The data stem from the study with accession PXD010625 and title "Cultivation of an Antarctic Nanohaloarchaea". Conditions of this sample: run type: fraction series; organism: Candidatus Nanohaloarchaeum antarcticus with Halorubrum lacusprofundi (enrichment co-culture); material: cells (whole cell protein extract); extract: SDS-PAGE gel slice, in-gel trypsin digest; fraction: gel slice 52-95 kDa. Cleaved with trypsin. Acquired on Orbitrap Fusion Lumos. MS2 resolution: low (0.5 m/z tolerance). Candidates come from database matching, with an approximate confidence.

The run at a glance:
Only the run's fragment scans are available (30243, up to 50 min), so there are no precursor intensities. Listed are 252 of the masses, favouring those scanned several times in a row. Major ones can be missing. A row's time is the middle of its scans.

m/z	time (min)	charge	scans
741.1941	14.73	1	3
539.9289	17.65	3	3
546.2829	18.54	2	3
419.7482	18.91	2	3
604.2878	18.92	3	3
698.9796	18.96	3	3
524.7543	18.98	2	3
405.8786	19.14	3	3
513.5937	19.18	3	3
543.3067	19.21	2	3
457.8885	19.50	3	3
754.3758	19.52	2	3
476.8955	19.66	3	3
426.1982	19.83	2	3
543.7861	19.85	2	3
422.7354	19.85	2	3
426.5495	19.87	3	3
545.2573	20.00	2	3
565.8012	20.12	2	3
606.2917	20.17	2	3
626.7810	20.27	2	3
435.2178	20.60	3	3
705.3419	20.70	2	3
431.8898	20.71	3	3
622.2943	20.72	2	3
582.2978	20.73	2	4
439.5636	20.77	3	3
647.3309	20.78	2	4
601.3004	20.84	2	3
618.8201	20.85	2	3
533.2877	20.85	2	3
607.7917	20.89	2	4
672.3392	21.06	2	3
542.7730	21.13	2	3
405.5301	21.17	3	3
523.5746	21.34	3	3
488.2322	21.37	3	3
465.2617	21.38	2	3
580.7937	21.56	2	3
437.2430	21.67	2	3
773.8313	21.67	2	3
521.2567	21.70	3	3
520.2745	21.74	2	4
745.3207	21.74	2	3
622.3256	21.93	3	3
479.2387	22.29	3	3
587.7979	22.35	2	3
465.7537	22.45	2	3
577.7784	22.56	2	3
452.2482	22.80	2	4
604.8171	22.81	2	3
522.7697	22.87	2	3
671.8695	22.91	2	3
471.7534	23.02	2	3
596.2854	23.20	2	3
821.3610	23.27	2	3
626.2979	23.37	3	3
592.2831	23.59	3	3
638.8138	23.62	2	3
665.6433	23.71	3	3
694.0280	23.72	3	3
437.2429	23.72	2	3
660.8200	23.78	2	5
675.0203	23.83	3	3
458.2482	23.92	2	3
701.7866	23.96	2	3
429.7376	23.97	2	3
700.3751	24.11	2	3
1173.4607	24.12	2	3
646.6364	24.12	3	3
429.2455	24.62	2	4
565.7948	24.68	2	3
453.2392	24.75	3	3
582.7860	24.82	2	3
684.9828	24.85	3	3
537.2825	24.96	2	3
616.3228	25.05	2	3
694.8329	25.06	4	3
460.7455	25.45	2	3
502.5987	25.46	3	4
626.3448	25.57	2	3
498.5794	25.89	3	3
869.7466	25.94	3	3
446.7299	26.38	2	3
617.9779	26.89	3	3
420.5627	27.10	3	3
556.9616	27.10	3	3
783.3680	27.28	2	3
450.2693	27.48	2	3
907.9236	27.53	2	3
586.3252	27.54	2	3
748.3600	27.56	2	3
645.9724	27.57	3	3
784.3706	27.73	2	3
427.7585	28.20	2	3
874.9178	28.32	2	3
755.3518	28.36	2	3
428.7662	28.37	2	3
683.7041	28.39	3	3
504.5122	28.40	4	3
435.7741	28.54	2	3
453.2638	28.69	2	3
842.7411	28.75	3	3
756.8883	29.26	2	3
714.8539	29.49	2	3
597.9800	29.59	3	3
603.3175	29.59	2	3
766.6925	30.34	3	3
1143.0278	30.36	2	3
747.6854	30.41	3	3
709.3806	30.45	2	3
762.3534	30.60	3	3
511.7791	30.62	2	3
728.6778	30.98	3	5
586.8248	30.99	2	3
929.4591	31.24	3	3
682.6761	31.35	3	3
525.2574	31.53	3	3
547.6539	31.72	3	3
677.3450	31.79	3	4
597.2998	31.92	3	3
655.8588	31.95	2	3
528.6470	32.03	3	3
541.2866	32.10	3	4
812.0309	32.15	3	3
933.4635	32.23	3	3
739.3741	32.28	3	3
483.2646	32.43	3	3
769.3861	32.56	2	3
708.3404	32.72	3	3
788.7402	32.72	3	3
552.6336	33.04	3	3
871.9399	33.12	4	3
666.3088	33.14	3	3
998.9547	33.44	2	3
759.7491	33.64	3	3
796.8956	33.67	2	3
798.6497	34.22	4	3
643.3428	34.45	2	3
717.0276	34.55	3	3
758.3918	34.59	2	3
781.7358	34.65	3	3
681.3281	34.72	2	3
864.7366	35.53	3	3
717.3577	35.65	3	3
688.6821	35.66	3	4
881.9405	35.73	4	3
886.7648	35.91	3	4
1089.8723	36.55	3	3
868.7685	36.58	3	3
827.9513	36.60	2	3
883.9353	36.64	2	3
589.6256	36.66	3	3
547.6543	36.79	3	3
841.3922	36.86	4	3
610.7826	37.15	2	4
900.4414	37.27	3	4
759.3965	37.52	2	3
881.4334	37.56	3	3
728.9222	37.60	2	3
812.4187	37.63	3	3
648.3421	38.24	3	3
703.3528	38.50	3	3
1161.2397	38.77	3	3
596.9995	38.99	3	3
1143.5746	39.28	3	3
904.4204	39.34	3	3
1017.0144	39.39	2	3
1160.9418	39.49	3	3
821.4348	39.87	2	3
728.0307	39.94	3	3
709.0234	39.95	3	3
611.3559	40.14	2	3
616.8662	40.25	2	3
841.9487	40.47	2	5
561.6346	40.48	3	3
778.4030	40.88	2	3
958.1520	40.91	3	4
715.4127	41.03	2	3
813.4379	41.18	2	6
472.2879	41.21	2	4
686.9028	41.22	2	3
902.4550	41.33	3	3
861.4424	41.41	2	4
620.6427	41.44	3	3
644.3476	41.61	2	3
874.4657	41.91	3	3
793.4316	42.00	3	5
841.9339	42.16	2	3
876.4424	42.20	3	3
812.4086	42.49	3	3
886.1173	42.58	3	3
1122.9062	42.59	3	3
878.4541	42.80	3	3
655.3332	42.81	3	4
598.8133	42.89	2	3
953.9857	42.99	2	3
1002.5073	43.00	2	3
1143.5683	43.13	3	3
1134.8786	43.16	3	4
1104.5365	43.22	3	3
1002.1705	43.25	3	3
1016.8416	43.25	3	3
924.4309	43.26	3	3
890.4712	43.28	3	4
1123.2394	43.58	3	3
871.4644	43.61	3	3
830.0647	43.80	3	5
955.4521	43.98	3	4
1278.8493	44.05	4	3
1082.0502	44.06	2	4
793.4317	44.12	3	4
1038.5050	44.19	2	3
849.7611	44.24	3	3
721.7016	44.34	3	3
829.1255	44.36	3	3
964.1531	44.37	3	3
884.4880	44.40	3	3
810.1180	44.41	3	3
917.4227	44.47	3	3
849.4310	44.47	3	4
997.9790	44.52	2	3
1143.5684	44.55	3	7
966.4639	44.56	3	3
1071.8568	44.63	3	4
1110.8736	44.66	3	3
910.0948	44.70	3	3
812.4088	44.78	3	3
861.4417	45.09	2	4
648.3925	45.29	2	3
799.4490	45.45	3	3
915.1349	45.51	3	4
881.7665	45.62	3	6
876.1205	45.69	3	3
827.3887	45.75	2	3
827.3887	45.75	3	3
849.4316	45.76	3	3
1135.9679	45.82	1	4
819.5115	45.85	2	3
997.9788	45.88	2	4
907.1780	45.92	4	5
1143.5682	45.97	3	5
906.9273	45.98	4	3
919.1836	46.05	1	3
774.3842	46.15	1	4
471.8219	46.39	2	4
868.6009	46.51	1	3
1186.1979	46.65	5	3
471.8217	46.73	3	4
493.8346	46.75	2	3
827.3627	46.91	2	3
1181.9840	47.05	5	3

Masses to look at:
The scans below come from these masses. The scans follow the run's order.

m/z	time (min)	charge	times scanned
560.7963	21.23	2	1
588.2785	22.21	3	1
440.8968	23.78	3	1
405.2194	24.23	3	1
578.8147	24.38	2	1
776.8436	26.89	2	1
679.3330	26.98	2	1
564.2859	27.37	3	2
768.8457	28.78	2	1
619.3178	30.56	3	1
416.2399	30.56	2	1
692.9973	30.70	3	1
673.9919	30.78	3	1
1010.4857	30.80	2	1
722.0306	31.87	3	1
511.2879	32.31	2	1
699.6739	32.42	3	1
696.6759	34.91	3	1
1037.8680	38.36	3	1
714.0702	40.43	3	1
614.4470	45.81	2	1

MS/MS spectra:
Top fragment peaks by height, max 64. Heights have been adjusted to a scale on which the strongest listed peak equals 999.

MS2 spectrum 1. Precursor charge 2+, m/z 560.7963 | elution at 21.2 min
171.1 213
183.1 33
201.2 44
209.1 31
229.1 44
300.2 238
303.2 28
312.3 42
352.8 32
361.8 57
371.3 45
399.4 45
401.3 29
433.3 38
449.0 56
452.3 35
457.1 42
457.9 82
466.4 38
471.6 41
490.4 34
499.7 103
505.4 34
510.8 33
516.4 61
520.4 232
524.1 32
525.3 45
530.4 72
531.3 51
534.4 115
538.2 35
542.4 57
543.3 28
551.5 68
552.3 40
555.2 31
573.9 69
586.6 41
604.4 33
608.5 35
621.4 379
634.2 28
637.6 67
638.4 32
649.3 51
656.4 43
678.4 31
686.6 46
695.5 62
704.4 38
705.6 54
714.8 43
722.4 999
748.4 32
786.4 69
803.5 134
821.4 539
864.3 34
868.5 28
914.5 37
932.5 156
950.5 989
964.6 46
Peak labels: 433.3 y4, 534.4 y5, 621.4 y6, 722.4 y7, 821.4 y8, 950.5 y9, 525.3 y10++, 171.1 b2, 300.2 b3, 399.4 b4, 201.2 y2-NH3, 704.4 y7-H2O, 803.5 y8-H2O, 932.5 y9-H2O, 371.3 a4
Top candidate: AVEVTSTNTAK (very strong)

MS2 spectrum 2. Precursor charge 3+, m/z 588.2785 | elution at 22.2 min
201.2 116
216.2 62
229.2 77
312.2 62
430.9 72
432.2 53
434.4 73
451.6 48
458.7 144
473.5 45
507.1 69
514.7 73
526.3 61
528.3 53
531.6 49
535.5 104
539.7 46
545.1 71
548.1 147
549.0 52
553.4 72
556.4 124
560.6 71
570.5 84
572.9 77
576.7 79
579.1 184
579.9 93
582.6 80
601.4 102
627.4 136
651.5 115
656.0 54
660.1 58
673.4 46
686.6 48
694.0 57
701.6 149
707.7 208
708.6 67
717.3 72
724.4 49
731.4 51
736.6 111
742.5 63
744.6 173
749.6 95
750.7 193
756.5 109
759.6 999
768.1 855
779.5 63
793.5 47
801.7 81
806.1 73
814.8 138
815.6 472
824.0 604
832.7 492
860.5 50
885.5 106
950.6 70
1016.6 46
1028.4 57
Peak labels: 660.1 y11++, 717.3 y12++, 768.1 y13++, 832.7 y14++, 229.2 b2, 707.7 b12++, 815.6 b14++, 458.7 y8-H2O++, 312.2 b3-H2O, 749.6 b13-H2O++, 201.2 a2, 601.4 b10++ or b5
Top candidate: VETDRVETDRVNTND (very strong)

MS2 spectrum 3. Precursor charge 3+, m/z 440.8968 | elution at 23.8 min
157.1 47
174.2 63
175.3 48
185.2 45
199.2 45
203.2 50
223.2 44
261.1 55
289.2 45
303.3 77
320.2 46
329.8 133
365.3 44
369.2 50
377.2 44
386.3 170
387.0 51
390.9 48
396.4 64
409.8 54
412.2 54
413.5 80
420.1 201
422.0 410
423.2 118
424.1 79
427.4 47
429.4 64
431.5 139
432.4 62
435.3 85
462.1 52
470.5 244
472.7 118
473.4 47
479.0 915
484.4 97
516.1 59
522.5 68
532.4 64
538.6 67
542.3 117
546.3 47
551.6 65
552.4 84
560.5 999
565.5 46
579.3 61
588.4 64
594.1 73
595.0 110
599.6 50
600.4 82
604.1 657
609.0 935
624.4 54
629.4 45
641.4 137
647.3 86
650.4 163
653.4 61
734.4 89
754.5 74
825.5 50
Peak labels: 329.8 y5++, 386.3 y6++, 422.0 y7++, 479.0 y8++, 560.5 y9++, 604.1 y10++, 365.3 b3, 542.3 y4-NH3, 641.4 y5-NH3, 595.0 y10-H2O++, 435.3 parent-H2O+++
Top candidate: NSYNALVNNRR (very strong)

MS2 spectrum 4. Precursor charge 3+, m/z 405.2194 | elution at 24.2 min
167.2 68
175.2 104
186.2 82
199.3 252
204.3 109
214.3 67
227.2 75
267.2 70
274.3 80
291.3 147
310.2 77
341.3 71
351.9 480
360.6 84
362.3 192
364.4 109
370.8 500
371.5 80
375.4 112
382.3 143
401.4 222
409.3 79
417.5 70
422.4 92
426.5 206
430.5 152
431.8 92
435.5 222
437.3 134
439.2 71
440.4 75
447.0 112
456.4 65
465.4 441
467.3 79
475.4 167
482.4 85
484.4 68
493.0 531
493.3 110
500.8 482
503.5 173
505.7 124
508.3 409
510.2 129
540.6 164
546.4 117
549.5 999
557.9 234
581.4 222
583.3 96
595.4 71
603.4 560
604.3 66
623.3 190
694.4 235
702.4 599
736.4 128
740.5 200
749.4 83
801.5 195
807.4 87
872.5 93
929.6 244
Peak labels: 175.2 y1, 274.3 y2, 437.3 y3, 508.3 y4, 702.4 y5, 351.9 y5++, 801.5 y6, 401.4 y6++, 872.5 y7, 929.6 y8, 465.4 y8++, 500.8 y9++, 557.9 y10++, 214.3 b2, 456.4 y8-H2O++, 267.2 b3-H2O, 186.2 a2
Top candidate: VNAGAVH(+57.02)AYVR (strong)

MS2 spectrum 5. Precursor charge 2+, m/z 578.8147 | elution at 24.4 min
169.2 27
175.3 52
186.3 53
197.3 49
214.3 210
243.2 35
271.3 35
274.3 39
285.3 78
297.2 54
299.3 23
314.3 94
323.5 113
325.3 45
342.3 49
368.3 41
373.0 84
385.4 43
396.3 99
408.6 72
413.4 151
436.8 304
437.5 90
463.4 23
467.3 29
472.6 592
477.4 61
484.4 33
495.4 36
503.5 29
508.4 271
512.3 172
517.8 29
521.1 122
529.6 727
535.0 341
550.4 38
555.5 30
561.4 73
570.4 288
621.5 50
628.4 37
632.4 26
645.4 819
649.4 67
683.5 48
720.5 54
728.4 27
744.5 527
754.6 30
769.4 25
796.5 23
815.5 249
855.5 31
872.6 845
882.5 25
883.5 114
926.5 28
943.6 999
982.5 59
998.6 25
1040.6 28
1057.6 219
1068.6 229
Relative to scan 4, the neutral mass is about 57.02 Da lighter. Shared peaks include that scan's b2, y1, y2, y3 and y4. Shifted by that mass, divided by the ion's charge: that scan's y5 to 645.4, y5++ to 323.5, y6 to 744.5, y6++ to 373.0, y7 to 815.5.
Peak labels: 175.3 y1, 274.3 y2, 437.5 y3, 508.4 y4, 645.4 y5, 323.5 y5++, 744.5 y6, 373.0 y6++, 815.5 y7, 872.6 y8, 436.8 y8++, 943.6 y9, 472.6 y9++, 1057.6 y10, 529.6 y10++, 214.3 b2, 285.3 b3, 342.3 b4, 413.4 b5, 512.3 b6, 649.4 b7, 720.5 b8, 883.5 b9, 982.5 b10, 628.4 y5-NH3, 926.5 y9-NH3, 1040.6 y10-NH3, 197.3 b2-NH3, 396.3 b5-NH3, 495.4 b6-NH3, 632.4 b7-NH3, 186.3 a2, 314.3 a4, 621.5 a7
Top candidate: VNAGAVHAYVR (very strong)

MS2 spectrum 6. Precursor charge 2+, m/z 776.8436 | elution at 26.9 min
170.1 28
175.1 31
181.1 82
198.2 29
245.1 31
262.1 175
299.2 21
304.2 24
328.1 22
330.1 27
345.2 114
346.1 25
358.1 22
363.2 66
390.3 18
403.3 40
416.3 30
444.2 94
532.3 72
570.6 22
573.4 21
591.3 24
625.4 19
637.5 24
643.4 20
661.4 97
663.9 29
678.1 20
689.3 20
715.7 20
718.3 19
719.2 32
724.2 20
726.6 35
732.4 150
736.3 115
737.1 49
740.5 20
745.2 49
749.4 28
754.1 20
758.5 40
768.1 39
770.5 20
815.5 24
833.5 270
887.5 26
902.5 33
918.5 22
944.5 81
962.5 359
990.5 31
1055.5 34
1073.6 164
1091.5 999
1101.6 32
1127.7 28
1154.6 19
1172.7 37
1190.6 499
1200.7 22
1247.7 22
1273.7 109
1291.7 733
Peak labels: 175.1 y1, 304.2 y2, 403.3 y3, 532.3 y4, 661.4 y5, 732.4 y6, 833.5 y7, 962.5 y8, 1091.5 y9, 1190.6 y10, 1291.7 y11, 262.1 b2, 363.2 b3, 591.3 b5, 643.4 y5-H2O, 815.5 y7-H2O, 944.5 y8-H2O, 1073.6 y9-H2O, 1172.7 y10-H2O, 1273.7 y11-H2O, 245.1 b2-NH3, 345.2 b3-H2O, 444.2 b4-H2O, 573.4 b5-H2O
Top candidate: NM(+15.99)TVEETAEEVER (very strong)

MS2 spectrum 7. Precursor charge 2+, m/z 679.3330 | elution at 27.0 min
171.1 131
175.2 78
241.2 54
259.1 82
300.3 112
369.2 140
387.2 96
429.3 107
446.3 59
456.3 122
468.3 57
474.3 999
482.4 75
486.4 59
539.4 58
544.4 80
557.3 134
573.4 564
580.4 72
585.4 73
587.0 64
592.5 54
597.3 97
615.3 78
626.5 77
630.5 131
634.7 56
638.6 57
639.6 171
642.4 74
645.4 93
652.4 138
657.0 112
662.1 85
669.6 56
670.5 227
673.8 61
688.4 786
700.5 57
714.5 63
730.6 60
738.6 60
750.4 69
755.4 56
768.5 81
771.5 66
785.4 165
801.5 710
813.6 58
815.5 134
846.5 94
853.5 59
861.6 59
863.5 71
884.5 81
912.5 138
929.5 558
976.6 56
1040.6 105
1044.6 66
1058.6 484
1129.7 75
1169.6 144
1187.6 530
Peak labels: 175.2 y1, 474.3 y4, 573.4 y5, 688.4 y6, 801.5 y7, 929.5 y8, 1058.6 y9, 1187.6 y10, 171.1 b2, 300.3 b3, 429.3 b4, 557.3 b5, 785.4 b7, 884.5 b8, 912.5 y8-NH3, 1169.6 y10-H2O, 539.4 b5-H2O, 652.4 b6-H2O, 768.5 b7-NH3, 642.4 a6, 456.3 y4-H2O or y8-H2O++, 1040.6 y9-H2O or a10, 670.5 parent-H2O++
Top candidate: AVEEQLDVPSDR (very strong)

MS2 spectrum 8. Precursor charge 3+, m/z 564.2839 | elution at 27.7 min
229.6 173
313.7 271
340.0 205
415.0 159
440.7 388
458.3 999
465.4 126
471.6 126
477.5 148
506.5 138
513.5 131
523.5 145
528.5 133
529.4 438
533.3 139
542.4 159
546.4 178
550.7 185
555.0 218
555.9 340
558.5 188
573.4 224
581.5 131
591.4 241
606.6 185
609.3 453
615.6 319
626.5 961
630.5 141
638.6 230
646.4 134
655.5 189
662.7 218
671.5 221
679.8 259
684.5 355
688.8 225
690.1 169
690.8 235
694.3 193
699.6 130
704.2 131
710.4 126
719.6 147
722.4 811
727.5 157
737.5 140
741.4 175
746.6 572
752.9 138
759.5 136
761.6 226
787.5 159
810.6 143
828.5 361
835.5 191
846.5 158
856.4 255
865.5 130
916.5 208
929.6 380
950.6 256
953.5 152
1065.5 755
Peak labels: 458.3 y4, 529.4 y5, 626.5 y6, 741.4 y7, 856.4 y8, 606.6 y11++, 710.4 y13++, 810.6 y15++, 609.3 b6, 722.4 b7, 835.5 b8, 950.6 b9, 1065.5 b10, 558.5 parent-H2O+++
Top candidate: AEAHAEILDDPAPSVR (very strong)

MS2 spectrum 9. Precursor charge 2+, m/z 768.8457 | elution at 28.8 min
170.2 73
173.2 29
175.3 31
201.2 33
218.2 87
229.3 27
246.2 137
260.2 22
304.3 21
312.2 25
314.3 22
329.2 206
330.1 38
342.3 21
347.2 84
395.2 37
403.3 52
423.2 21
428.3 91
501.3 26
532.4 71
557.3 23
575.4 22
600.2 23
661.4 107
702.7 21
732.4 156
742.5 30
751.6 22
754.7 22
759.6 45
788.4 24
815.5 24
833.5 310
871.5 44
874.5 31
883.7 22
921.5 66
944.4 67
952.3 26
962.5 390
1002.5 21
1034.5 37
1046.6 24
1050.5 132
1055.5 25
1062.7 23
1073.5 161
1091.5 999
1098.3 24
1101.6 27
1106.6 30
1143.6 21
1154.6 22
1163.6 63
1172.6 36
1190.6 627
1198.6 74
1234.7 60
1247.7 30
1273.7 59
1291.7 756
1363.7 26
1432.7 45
Compared with scan 6, this peptide measures about 16.00 Da lighter. Shared peaks include that scan's y4, y5, y6, y7, y8, y9, y10 and y11. Shifted by that mass: scan 6's b2 to 246.2, b3 to 347.2, b5 to 575.4.
Peak labels: 175.3 y1, 304.3 y2, 403.3 y3, 532.4 y4, 661.4 y5, 732.4 y6, 833.5 y7, 962.5 y8, 1091.5 y9, 1190.6 y10, 1291.7 y11, 246.2 b2, 347.2 b3, 575.4 b5, 815.5 y7-H2O, 944.4 y8-H2O, 1073.5 y9-H2O, 1172.6 y10-H2O, 1273.7 y11-H2O, 229.3 b2-NH3, 329.2 b3-H2O, 428.3 b4-H2O, 557.3 b5-H2O, 788.4 b7-NH3, 218.2 a2, 1106.6 a10
Top candidate: NMTVEETAEEVER (very strong)

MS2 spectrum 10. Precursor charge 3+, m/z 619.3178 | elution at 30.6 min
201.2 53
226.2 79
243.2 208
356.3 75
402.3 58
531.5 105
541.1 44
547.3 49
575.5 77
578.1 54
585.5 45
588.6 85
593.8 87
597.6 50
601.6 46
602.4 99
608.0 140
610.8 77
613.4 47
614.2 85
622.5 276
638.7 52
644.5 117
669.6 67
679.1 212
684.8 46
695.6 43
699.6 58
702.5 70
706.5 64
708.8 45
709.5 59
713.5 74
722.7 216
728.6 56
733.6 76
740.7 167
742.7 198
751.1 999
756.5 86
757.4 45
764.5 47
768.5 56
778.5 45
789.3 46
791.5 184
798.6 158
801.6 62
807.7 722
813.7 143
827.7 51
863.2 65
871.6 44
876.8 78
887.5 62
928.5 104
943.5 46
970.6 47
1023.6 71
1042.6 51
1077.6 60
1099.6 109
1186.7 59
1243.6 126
Peak labels: 402.3 y3, 531.5 y4, 644.5 y5, 791.5 y6, 1042.6 y8, 1099.6 y9, 1186.7 y10, 593.8 y10++, 1243.6 y11, 622.5 y11++, 679.1 y12++, 722.7 y13++, 751.1 y14++, 807.7 y15++, 871.6 y16++, 243.2 b2, 356.3 b3, 798.6 y15-H2O++, 226.2 b2-NH3, 768.5 b15-H2O++, 928.5 y7 or b10
Top candidate: NQIGSLGSGNHFLEVQR (very strong)

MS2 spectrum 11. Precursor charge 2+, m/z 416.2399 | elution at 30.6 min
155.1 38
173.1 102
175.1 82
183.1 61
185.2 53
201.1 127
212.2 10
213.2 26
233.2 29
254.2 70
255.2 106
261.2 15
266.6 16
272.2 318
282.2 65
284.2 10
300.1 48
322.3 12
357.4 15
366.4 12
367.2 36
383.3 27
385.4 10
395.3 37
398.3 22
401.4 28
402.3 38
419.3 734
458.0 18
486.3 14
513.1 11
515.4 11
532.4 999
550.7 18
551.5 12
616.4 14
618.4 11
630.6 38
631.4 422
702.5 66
Peak labels: 175.1 y1, 419.3 y3, 532.4 y4, 631.4 y5, 702.5 y6, 201.1 b2, 300.1 b3, 254.2 y2-H2O, 255.2 y2-NH3, 183.1 b2-H2O, 282.2 b3-H2O, 395.3 b4-H2O, 173.1 a2, 272.2 y2 or a3
Top candidate: EAVLFPR (very strong)

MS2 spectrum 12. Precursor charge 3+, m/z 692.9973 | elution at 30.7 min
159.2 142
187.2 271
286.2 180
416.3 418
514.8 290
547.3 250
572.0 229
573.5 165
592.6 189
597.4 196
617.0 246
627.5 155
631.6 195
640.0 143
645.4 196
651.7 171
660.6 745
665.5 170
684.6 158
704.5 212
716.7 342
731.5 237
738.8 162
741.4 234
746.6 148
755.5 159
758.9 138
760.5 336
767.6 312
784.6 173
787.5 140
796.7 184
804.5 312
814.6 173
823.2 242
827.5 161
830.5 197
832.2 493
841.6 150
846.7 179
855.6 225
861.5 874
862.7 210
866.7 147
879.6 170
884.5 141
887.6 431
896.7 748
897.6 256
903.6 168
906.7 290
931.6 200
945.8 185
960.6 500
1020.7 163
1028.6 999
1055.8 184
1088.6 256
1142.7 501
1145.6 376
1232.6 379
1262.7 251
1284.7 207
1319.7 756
Peak labels: 597.4 y4, 760.5 y5, 861.5 y6, 960.6 y7, 1088.6 y8, 1145.6 y9, 573.5 y9++, 1232.6 y10, 617.0 y10++, 1319.7 y11, 660.6 y11++, 716.7 y12++, 767.6 y13++, 832.2 y14++, 896.7 y15++, 187.2 b2, 286.2 b3, 645.4 b6, 887.6 y15-H2O++, 159.2 a2, 862.7 y6 13C
Top candidate: DAVEETISSGQVTYDLH(+57.02)R (weak); alternatively DAVEETISSGQVTYD(+57.02)LHR (very weak)

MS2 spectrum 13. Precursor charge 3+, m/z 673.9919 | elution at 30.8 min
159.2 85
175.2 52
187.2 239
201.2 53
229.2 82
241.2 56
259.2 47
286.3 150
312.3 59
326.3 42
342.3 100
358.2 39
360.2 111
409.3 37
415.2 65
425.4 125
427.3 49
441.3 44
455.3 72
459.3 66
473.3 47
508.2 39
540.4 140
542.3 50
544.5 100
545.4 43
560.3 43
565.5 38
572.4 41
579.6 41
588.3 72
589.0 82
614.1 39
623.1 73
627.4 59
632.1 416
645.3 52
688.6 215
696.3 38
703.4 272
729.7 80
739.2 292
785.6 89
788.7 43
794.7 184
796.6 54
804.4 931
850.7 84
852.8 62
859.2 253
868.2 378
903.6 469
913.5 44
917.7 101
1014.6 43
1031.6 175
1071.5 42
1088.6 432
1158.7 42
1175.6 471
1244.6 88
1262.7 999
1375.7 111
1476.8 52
Peak labels: 175.2 y1, 312.3 y2, 425.4 y3, 540.4 y4, 703.4 y5, 804.4 y6, 903.6 y7, 1031.6 y8, 1088.6 y9, 1175.6 y10, 588.3 y10++, 1262.7 y11, 632.1 y11++, 1375.7 y12, 688.6 y12++, 459.3 y12+++, 1476.8 y13, 739.2 y13++, 868.2 y15++, 917.7 y16++, 187.2 b2, 286.3 b3, 415.2 b4, 645.3 b6, 1014.6 y8-NH3, 1158.7 y10-NH3, 1244.6 y11-H2O, 794.7 y14-H2O++, 859.2 y15-H2O++, 627.4 b6-H2O, 159.2 a2
Top candidate: DAVEETISSGQVTYDLHR (very strong)

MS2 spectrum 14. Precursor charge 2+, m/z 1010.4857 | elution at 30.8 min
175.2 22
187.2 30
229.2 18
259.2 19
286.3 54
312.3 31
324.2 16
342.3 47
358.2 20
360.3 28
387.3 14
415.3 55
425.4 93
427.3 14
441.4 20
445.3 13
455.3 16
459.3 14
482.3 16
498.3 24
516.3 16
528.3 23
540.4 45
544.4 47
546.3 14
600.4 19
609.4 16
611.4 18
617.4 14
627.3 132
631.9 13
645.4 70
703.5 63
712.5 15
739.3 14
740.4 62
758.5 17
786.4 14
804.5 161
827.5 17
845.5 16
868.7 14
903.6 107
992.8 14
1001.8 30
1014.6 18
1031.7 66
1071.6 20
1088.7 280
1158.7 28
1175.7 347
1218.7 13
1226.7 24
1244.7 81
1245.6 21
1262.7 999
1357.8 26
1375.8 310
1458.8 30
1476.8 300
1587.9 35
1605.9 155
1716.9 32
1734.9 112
The same neutral mass as scan 13, in a different charge state and at about the same time. Shared peaks include scan 13's y6, y7, y8, y9, y10, y11, y12 and y13.
Peak labels: 175.2 y1, 312.3 y2, 425.4 y3, 540.4 y4, 703.5 y5, 804.5 y6, 903.6 y7, 1031.7 y8, 1088.7 y9, 1175.7 y10, 1262.7 y11, 1375.8 y12, 1476.8 y13, 1605.9 y14, 1734.9 y15, 187.2 b2, 286.3 b3, 415.3 b4, 544.4 b5, 645.4 b6, 758.5 b7, 845.5 b8, 1158.7 y10-NH3, 1244.7 y11-H2O, 1357.8 y12-H2O, 1458.8 y13-H2O, 1587.9 y14-H2O, 1716.9 y15-H2O, 627.3 b6-H2O, 740.4 b7-H2O, 827.5 b8-H2O, 1001.8 parent-H2O++
Top candidate: DAVEETISSGQVTYDLHR (very strong)

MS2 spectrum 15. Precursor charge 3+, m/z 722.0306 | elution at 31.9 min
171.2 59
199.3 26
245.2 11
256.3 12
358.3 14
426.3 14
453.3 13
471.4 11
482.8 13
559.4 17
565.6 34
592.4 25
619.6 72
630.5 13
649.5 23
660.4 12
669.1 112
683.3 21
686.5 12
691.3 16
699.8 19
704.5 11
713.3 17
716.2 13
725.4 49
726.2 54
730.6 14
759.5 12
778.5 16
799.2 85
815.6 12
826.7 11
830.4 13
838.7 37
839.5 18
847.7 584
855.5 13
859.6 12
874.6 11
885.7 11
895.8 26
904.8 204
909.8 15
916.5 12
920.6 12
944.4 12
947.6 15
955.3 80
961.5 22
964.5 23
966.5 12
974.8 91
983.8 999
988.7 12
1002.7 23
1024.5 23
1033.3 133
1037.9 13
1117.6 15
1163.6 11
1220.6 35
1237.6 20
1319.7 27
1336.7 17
Peak labels: 592.4 y4, 649.5 y5, 964.5 y8, 619.6 y11++, 669.1 y12++, 725.4 y13++, 799.2 y14++, 847.7 y15++, 565.6 y15+++, 904.8 y16++, 955.3 y17++, 983.8 y18++, 1033.3 y19++, 199.3 b2, 1220.6 y11-NH3, 1319.7 y12-NH3, 895.8 y16-H2O++, 974.8 y18-H2O++, 171.2 a2
Top candidate: VVGTNPFIVGSEGEEGNRFR (very strong)

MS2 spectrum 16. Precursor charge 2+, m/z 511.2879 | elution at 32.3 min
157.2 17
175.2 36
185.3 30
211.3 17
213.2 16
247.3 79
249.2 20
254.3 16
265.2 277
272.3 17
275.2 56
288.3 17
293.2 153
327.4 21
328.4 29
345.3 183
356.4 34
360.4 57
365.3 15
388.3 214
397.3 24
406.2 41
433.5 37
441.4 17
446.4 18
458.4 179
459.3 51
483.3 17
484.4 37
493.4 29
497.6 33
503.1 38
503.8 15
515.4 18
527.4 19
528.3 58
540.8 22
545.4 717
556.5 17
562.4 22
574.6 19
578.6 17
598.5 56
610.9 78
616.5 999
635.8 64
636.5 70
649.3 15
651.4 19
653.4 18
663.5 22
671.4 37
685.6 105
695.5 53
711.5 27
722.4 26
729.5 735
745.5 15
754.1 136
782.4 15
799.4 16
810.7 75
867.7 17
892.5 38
Peak labels: 175.2 y1, 345.3 y3, 458.4 y4, 545.4 y5, 616.5 y6, 729.5 y7, 892.5 y8, 293.2 b2, 406.2 b3, 327.4 y3-H2O, 328.4 y3-NH3, 528.3 y5-NH3, 598.5 y6-H2O, 711.5 y7-H2O, 275.2 b2-H2O, 388.3 b3-H2O, 265.2 a2
Top candidate: EYLASIGLR (very strong)

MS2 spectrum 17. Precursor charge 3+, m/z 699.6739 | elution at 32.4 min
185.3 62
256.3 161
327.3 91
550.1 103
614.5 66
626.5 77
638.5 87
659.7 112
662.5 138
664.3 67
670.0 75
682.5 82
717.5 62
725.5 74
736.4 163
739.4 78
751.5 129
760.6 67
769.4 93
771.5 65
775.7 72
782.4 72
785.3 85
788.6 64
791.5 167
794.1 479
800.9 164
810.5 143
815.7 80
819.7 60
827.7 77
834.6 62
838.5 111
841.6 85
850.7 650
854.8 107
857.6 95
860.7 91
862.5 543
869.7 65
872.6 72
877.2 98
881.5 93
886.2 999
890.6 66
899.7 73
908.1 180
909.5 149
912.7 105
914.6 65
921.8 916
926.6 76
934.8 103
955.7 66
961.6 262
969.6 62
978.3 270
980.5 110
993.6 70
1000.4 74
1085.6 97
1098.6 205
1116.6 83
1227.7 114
Peak labels: 662.5 y6, 791.5 y7, 862.5 y8, 961.6 y9, 1098.6 y10, 550.1 y10++, 1227.7 y11, 614.5 y11++, 736.4 y13++, 794.1 y14++, 850.7 y15++, 886.2 y16++, 921.8 y17++, 978.3 y18++, 256.3 b3, 327.3 b4, 626.5 b7, 926.6 b18++, 670.0 y12-H2O++, 841.6 y15-H2O++, 877.2 y16-H2O++, 912.7 y17-H2O++
Top candidate: AALAALDDEEHVAESVETAR (very strong)

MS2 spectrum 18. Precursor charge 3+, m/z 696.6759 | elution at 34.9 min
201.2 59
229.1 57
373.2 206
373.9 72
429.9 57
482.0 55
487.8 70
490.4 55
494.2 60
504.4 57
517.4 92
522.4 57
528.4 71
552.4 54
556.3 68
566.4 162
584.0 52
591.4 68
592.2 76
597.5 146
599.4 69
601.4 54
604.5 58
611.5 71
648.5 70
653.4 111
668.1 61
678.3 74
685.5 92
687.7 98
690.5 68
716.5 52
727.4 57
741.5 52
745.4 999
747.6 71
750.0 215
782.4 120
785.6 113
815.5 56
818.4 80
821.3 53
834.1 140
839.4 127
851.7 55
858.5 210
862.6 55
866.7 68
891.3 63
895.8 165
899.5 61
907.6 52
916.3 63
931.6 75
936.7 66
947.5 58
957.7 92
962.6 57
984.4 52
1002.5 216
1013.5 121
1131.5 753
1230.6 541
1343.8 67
Peak labels: 517.4 y5, 648.5 y6, 745.4 y7, 373.2 y7++, 858.5 y8, 429.9 y8++, 957.7 y9, 522.4 b5, 653.4 b6, 782.4 b7, 839.4 b8, 1002.5 b9, 1131.5 b10, 566.4 b10++, 1230.6 b11, 1343.8 b12, 201.2 y2-NH3, 727.4 y7-H2O, 504.4 b5-H2O, 821.3 b8-H2O, 962.6 b18-H2O++
Top candidate: ALEAHMEGYEVLPMVEAAK (very strong)

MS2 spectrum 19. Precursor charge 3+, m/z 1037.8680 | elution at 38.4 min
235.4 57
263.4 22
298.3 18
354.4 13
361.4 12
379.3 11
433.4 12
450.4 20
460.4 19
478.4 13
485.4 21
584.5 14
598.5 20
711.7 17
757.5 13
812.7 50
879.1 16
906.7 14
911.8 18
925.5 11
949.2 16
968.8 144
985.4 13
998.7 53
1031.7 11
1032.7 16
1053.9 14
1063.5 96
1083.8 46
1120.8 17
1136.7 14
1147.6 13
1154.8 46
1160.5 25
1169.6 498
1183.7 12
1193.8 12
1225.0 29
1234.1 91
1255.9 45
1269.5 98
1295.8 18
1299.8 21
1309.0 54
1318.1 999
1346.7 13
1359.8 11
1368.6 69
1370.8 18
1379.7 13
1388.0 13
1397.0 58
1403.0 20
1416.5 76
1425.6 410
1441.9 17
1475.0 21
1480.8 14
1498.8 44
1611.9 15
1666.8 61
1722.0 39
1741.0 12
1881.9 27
Peak labels: 485.4 y5, 812.7 y8, 968.8 y10, 1083.8 y11, 1154.8 y12, 1255.9 y13, 1498.8 y15, 998.7 y19++, 1063.5 y20++, 1169.6 y22++, 1234.1 y23++, 1269.5 y24++, 1318.1 y25++, 1368.6 y26++, 1397.0 y27++, 1425.6 y28++, 1475.0 y29++, 263.4 b2, 478.4 b5, 1160.5 y22-H2O++, 1225.0 y23-H2O++, 1309.0 y25-H2O++, 1416.5 y28-H2O++, 235.4 a2
Top candidate: YVGGTPAEPDEVRELGWTADGVTLLGGPVR (very strong)

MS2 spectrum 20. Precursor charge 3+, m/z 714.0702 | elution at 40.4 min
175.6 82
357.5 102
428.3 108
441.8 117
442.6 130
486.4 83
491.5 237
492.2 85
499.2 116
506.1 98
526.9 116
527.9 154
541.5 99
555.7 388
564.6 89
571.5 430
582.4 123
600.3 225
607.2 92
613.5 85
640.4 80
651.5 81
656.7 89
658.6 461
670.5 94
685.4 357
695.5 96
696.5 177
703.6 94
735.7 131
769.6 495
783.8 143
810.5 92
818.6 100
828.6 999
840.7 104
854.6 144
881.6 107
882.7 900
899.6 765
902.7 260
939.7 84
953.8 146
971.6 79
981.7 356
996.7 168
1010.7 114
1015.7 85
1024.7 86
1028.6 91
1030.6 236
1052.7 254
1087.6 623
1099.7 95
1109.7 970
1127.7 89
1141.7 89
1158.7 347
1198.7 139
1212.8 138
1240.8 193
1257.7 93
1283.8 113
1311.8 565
Peak labels: 571.5 y5, 658.6 y6, 828.6 y8, 899.6 y9, 1030.6 y10, 1087.6 y11, 1158.7 y12, 1257.7 y13, 613.5 b5, 769.6 b7, 882.7 b8, 981.7 b9, 491.5 b9++, 1052.7 b10, 526.9 b10++, 1109.7 b11, 555.7 b11++, 1240.8 b12, 1311.8 b13, 656.7 b13++, 640.4 y6-H2O, 810.5 y8-H2O, 1141.7 y12-NH3, 695.5 b6-NH3, 854.6 a8
Top candidate: IRETIVGIVAGMAIGSPALDR with an M+1 precursor (very strong)

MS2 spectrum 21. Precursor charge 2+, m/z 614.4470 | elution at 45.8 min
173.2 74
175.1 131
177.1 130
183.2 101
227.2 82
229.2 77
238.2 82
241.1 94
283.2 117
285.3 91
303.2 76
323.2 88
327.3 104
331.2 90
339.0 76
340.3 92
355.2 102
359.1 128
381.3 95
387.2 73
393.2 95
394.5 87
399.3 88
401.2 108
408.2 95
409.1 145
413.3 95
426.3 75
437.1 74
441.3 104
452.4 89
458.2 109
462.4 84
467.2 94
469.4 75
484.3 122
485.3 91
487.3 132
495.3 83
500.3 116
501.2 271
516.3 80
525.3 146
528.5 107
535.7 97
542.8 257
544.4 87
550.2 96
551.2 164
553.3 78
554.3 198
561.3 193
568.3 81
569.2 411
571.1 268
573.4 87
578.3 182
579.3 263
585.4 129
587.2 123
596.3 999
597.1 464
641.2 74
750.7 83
Peak labels: no assignments
Top candidate: unidentified

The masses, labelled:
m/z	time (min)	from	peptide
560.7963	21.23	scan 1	AVEVTSTNTAK
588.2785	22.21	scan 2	VETDRVETDRVNTND
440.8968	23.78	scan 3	NSYNALVNNRR
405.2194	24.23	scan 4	VNAGAVH(+57.02)AYVR
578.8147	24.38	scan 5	VNAGAVHAYVR
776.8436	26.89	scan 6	NM(+15.99)TVEETAEEVER
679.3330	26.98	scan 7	AVEEQLDVPSDR
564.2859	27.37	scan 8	AEAHAEILDDPAPSVR
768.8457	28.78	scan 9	NMTVEETAEEVER
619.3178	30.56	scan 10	NQIGSLGSGNHFLEVQR
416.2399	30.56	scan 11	EAVLFPR
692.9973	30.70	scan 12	DAVEETISSGQVTYDLH(+57.02)R (only a guess)
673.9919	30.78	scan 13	DAVEETISSGQVTYDLHR
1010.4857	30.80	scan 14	DAVEETISSGQVTYDLHR
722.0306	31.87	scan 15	VVGTNPFIVGSEGEEGNRFR
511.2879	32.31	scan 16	EYLASIGLR
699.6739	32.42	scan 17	AALAALDDEEHVAESVETAR
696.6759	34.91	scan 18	ALEAHMEGYEVLPMVEAAK
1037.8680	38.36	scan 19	YVGGTPAEPDEVRELGWTADGVTLLGGPVR
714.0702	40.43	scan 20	IRETIVGIVAGMAIGSPALDR with an M+1 precursor
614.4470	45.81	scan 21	no label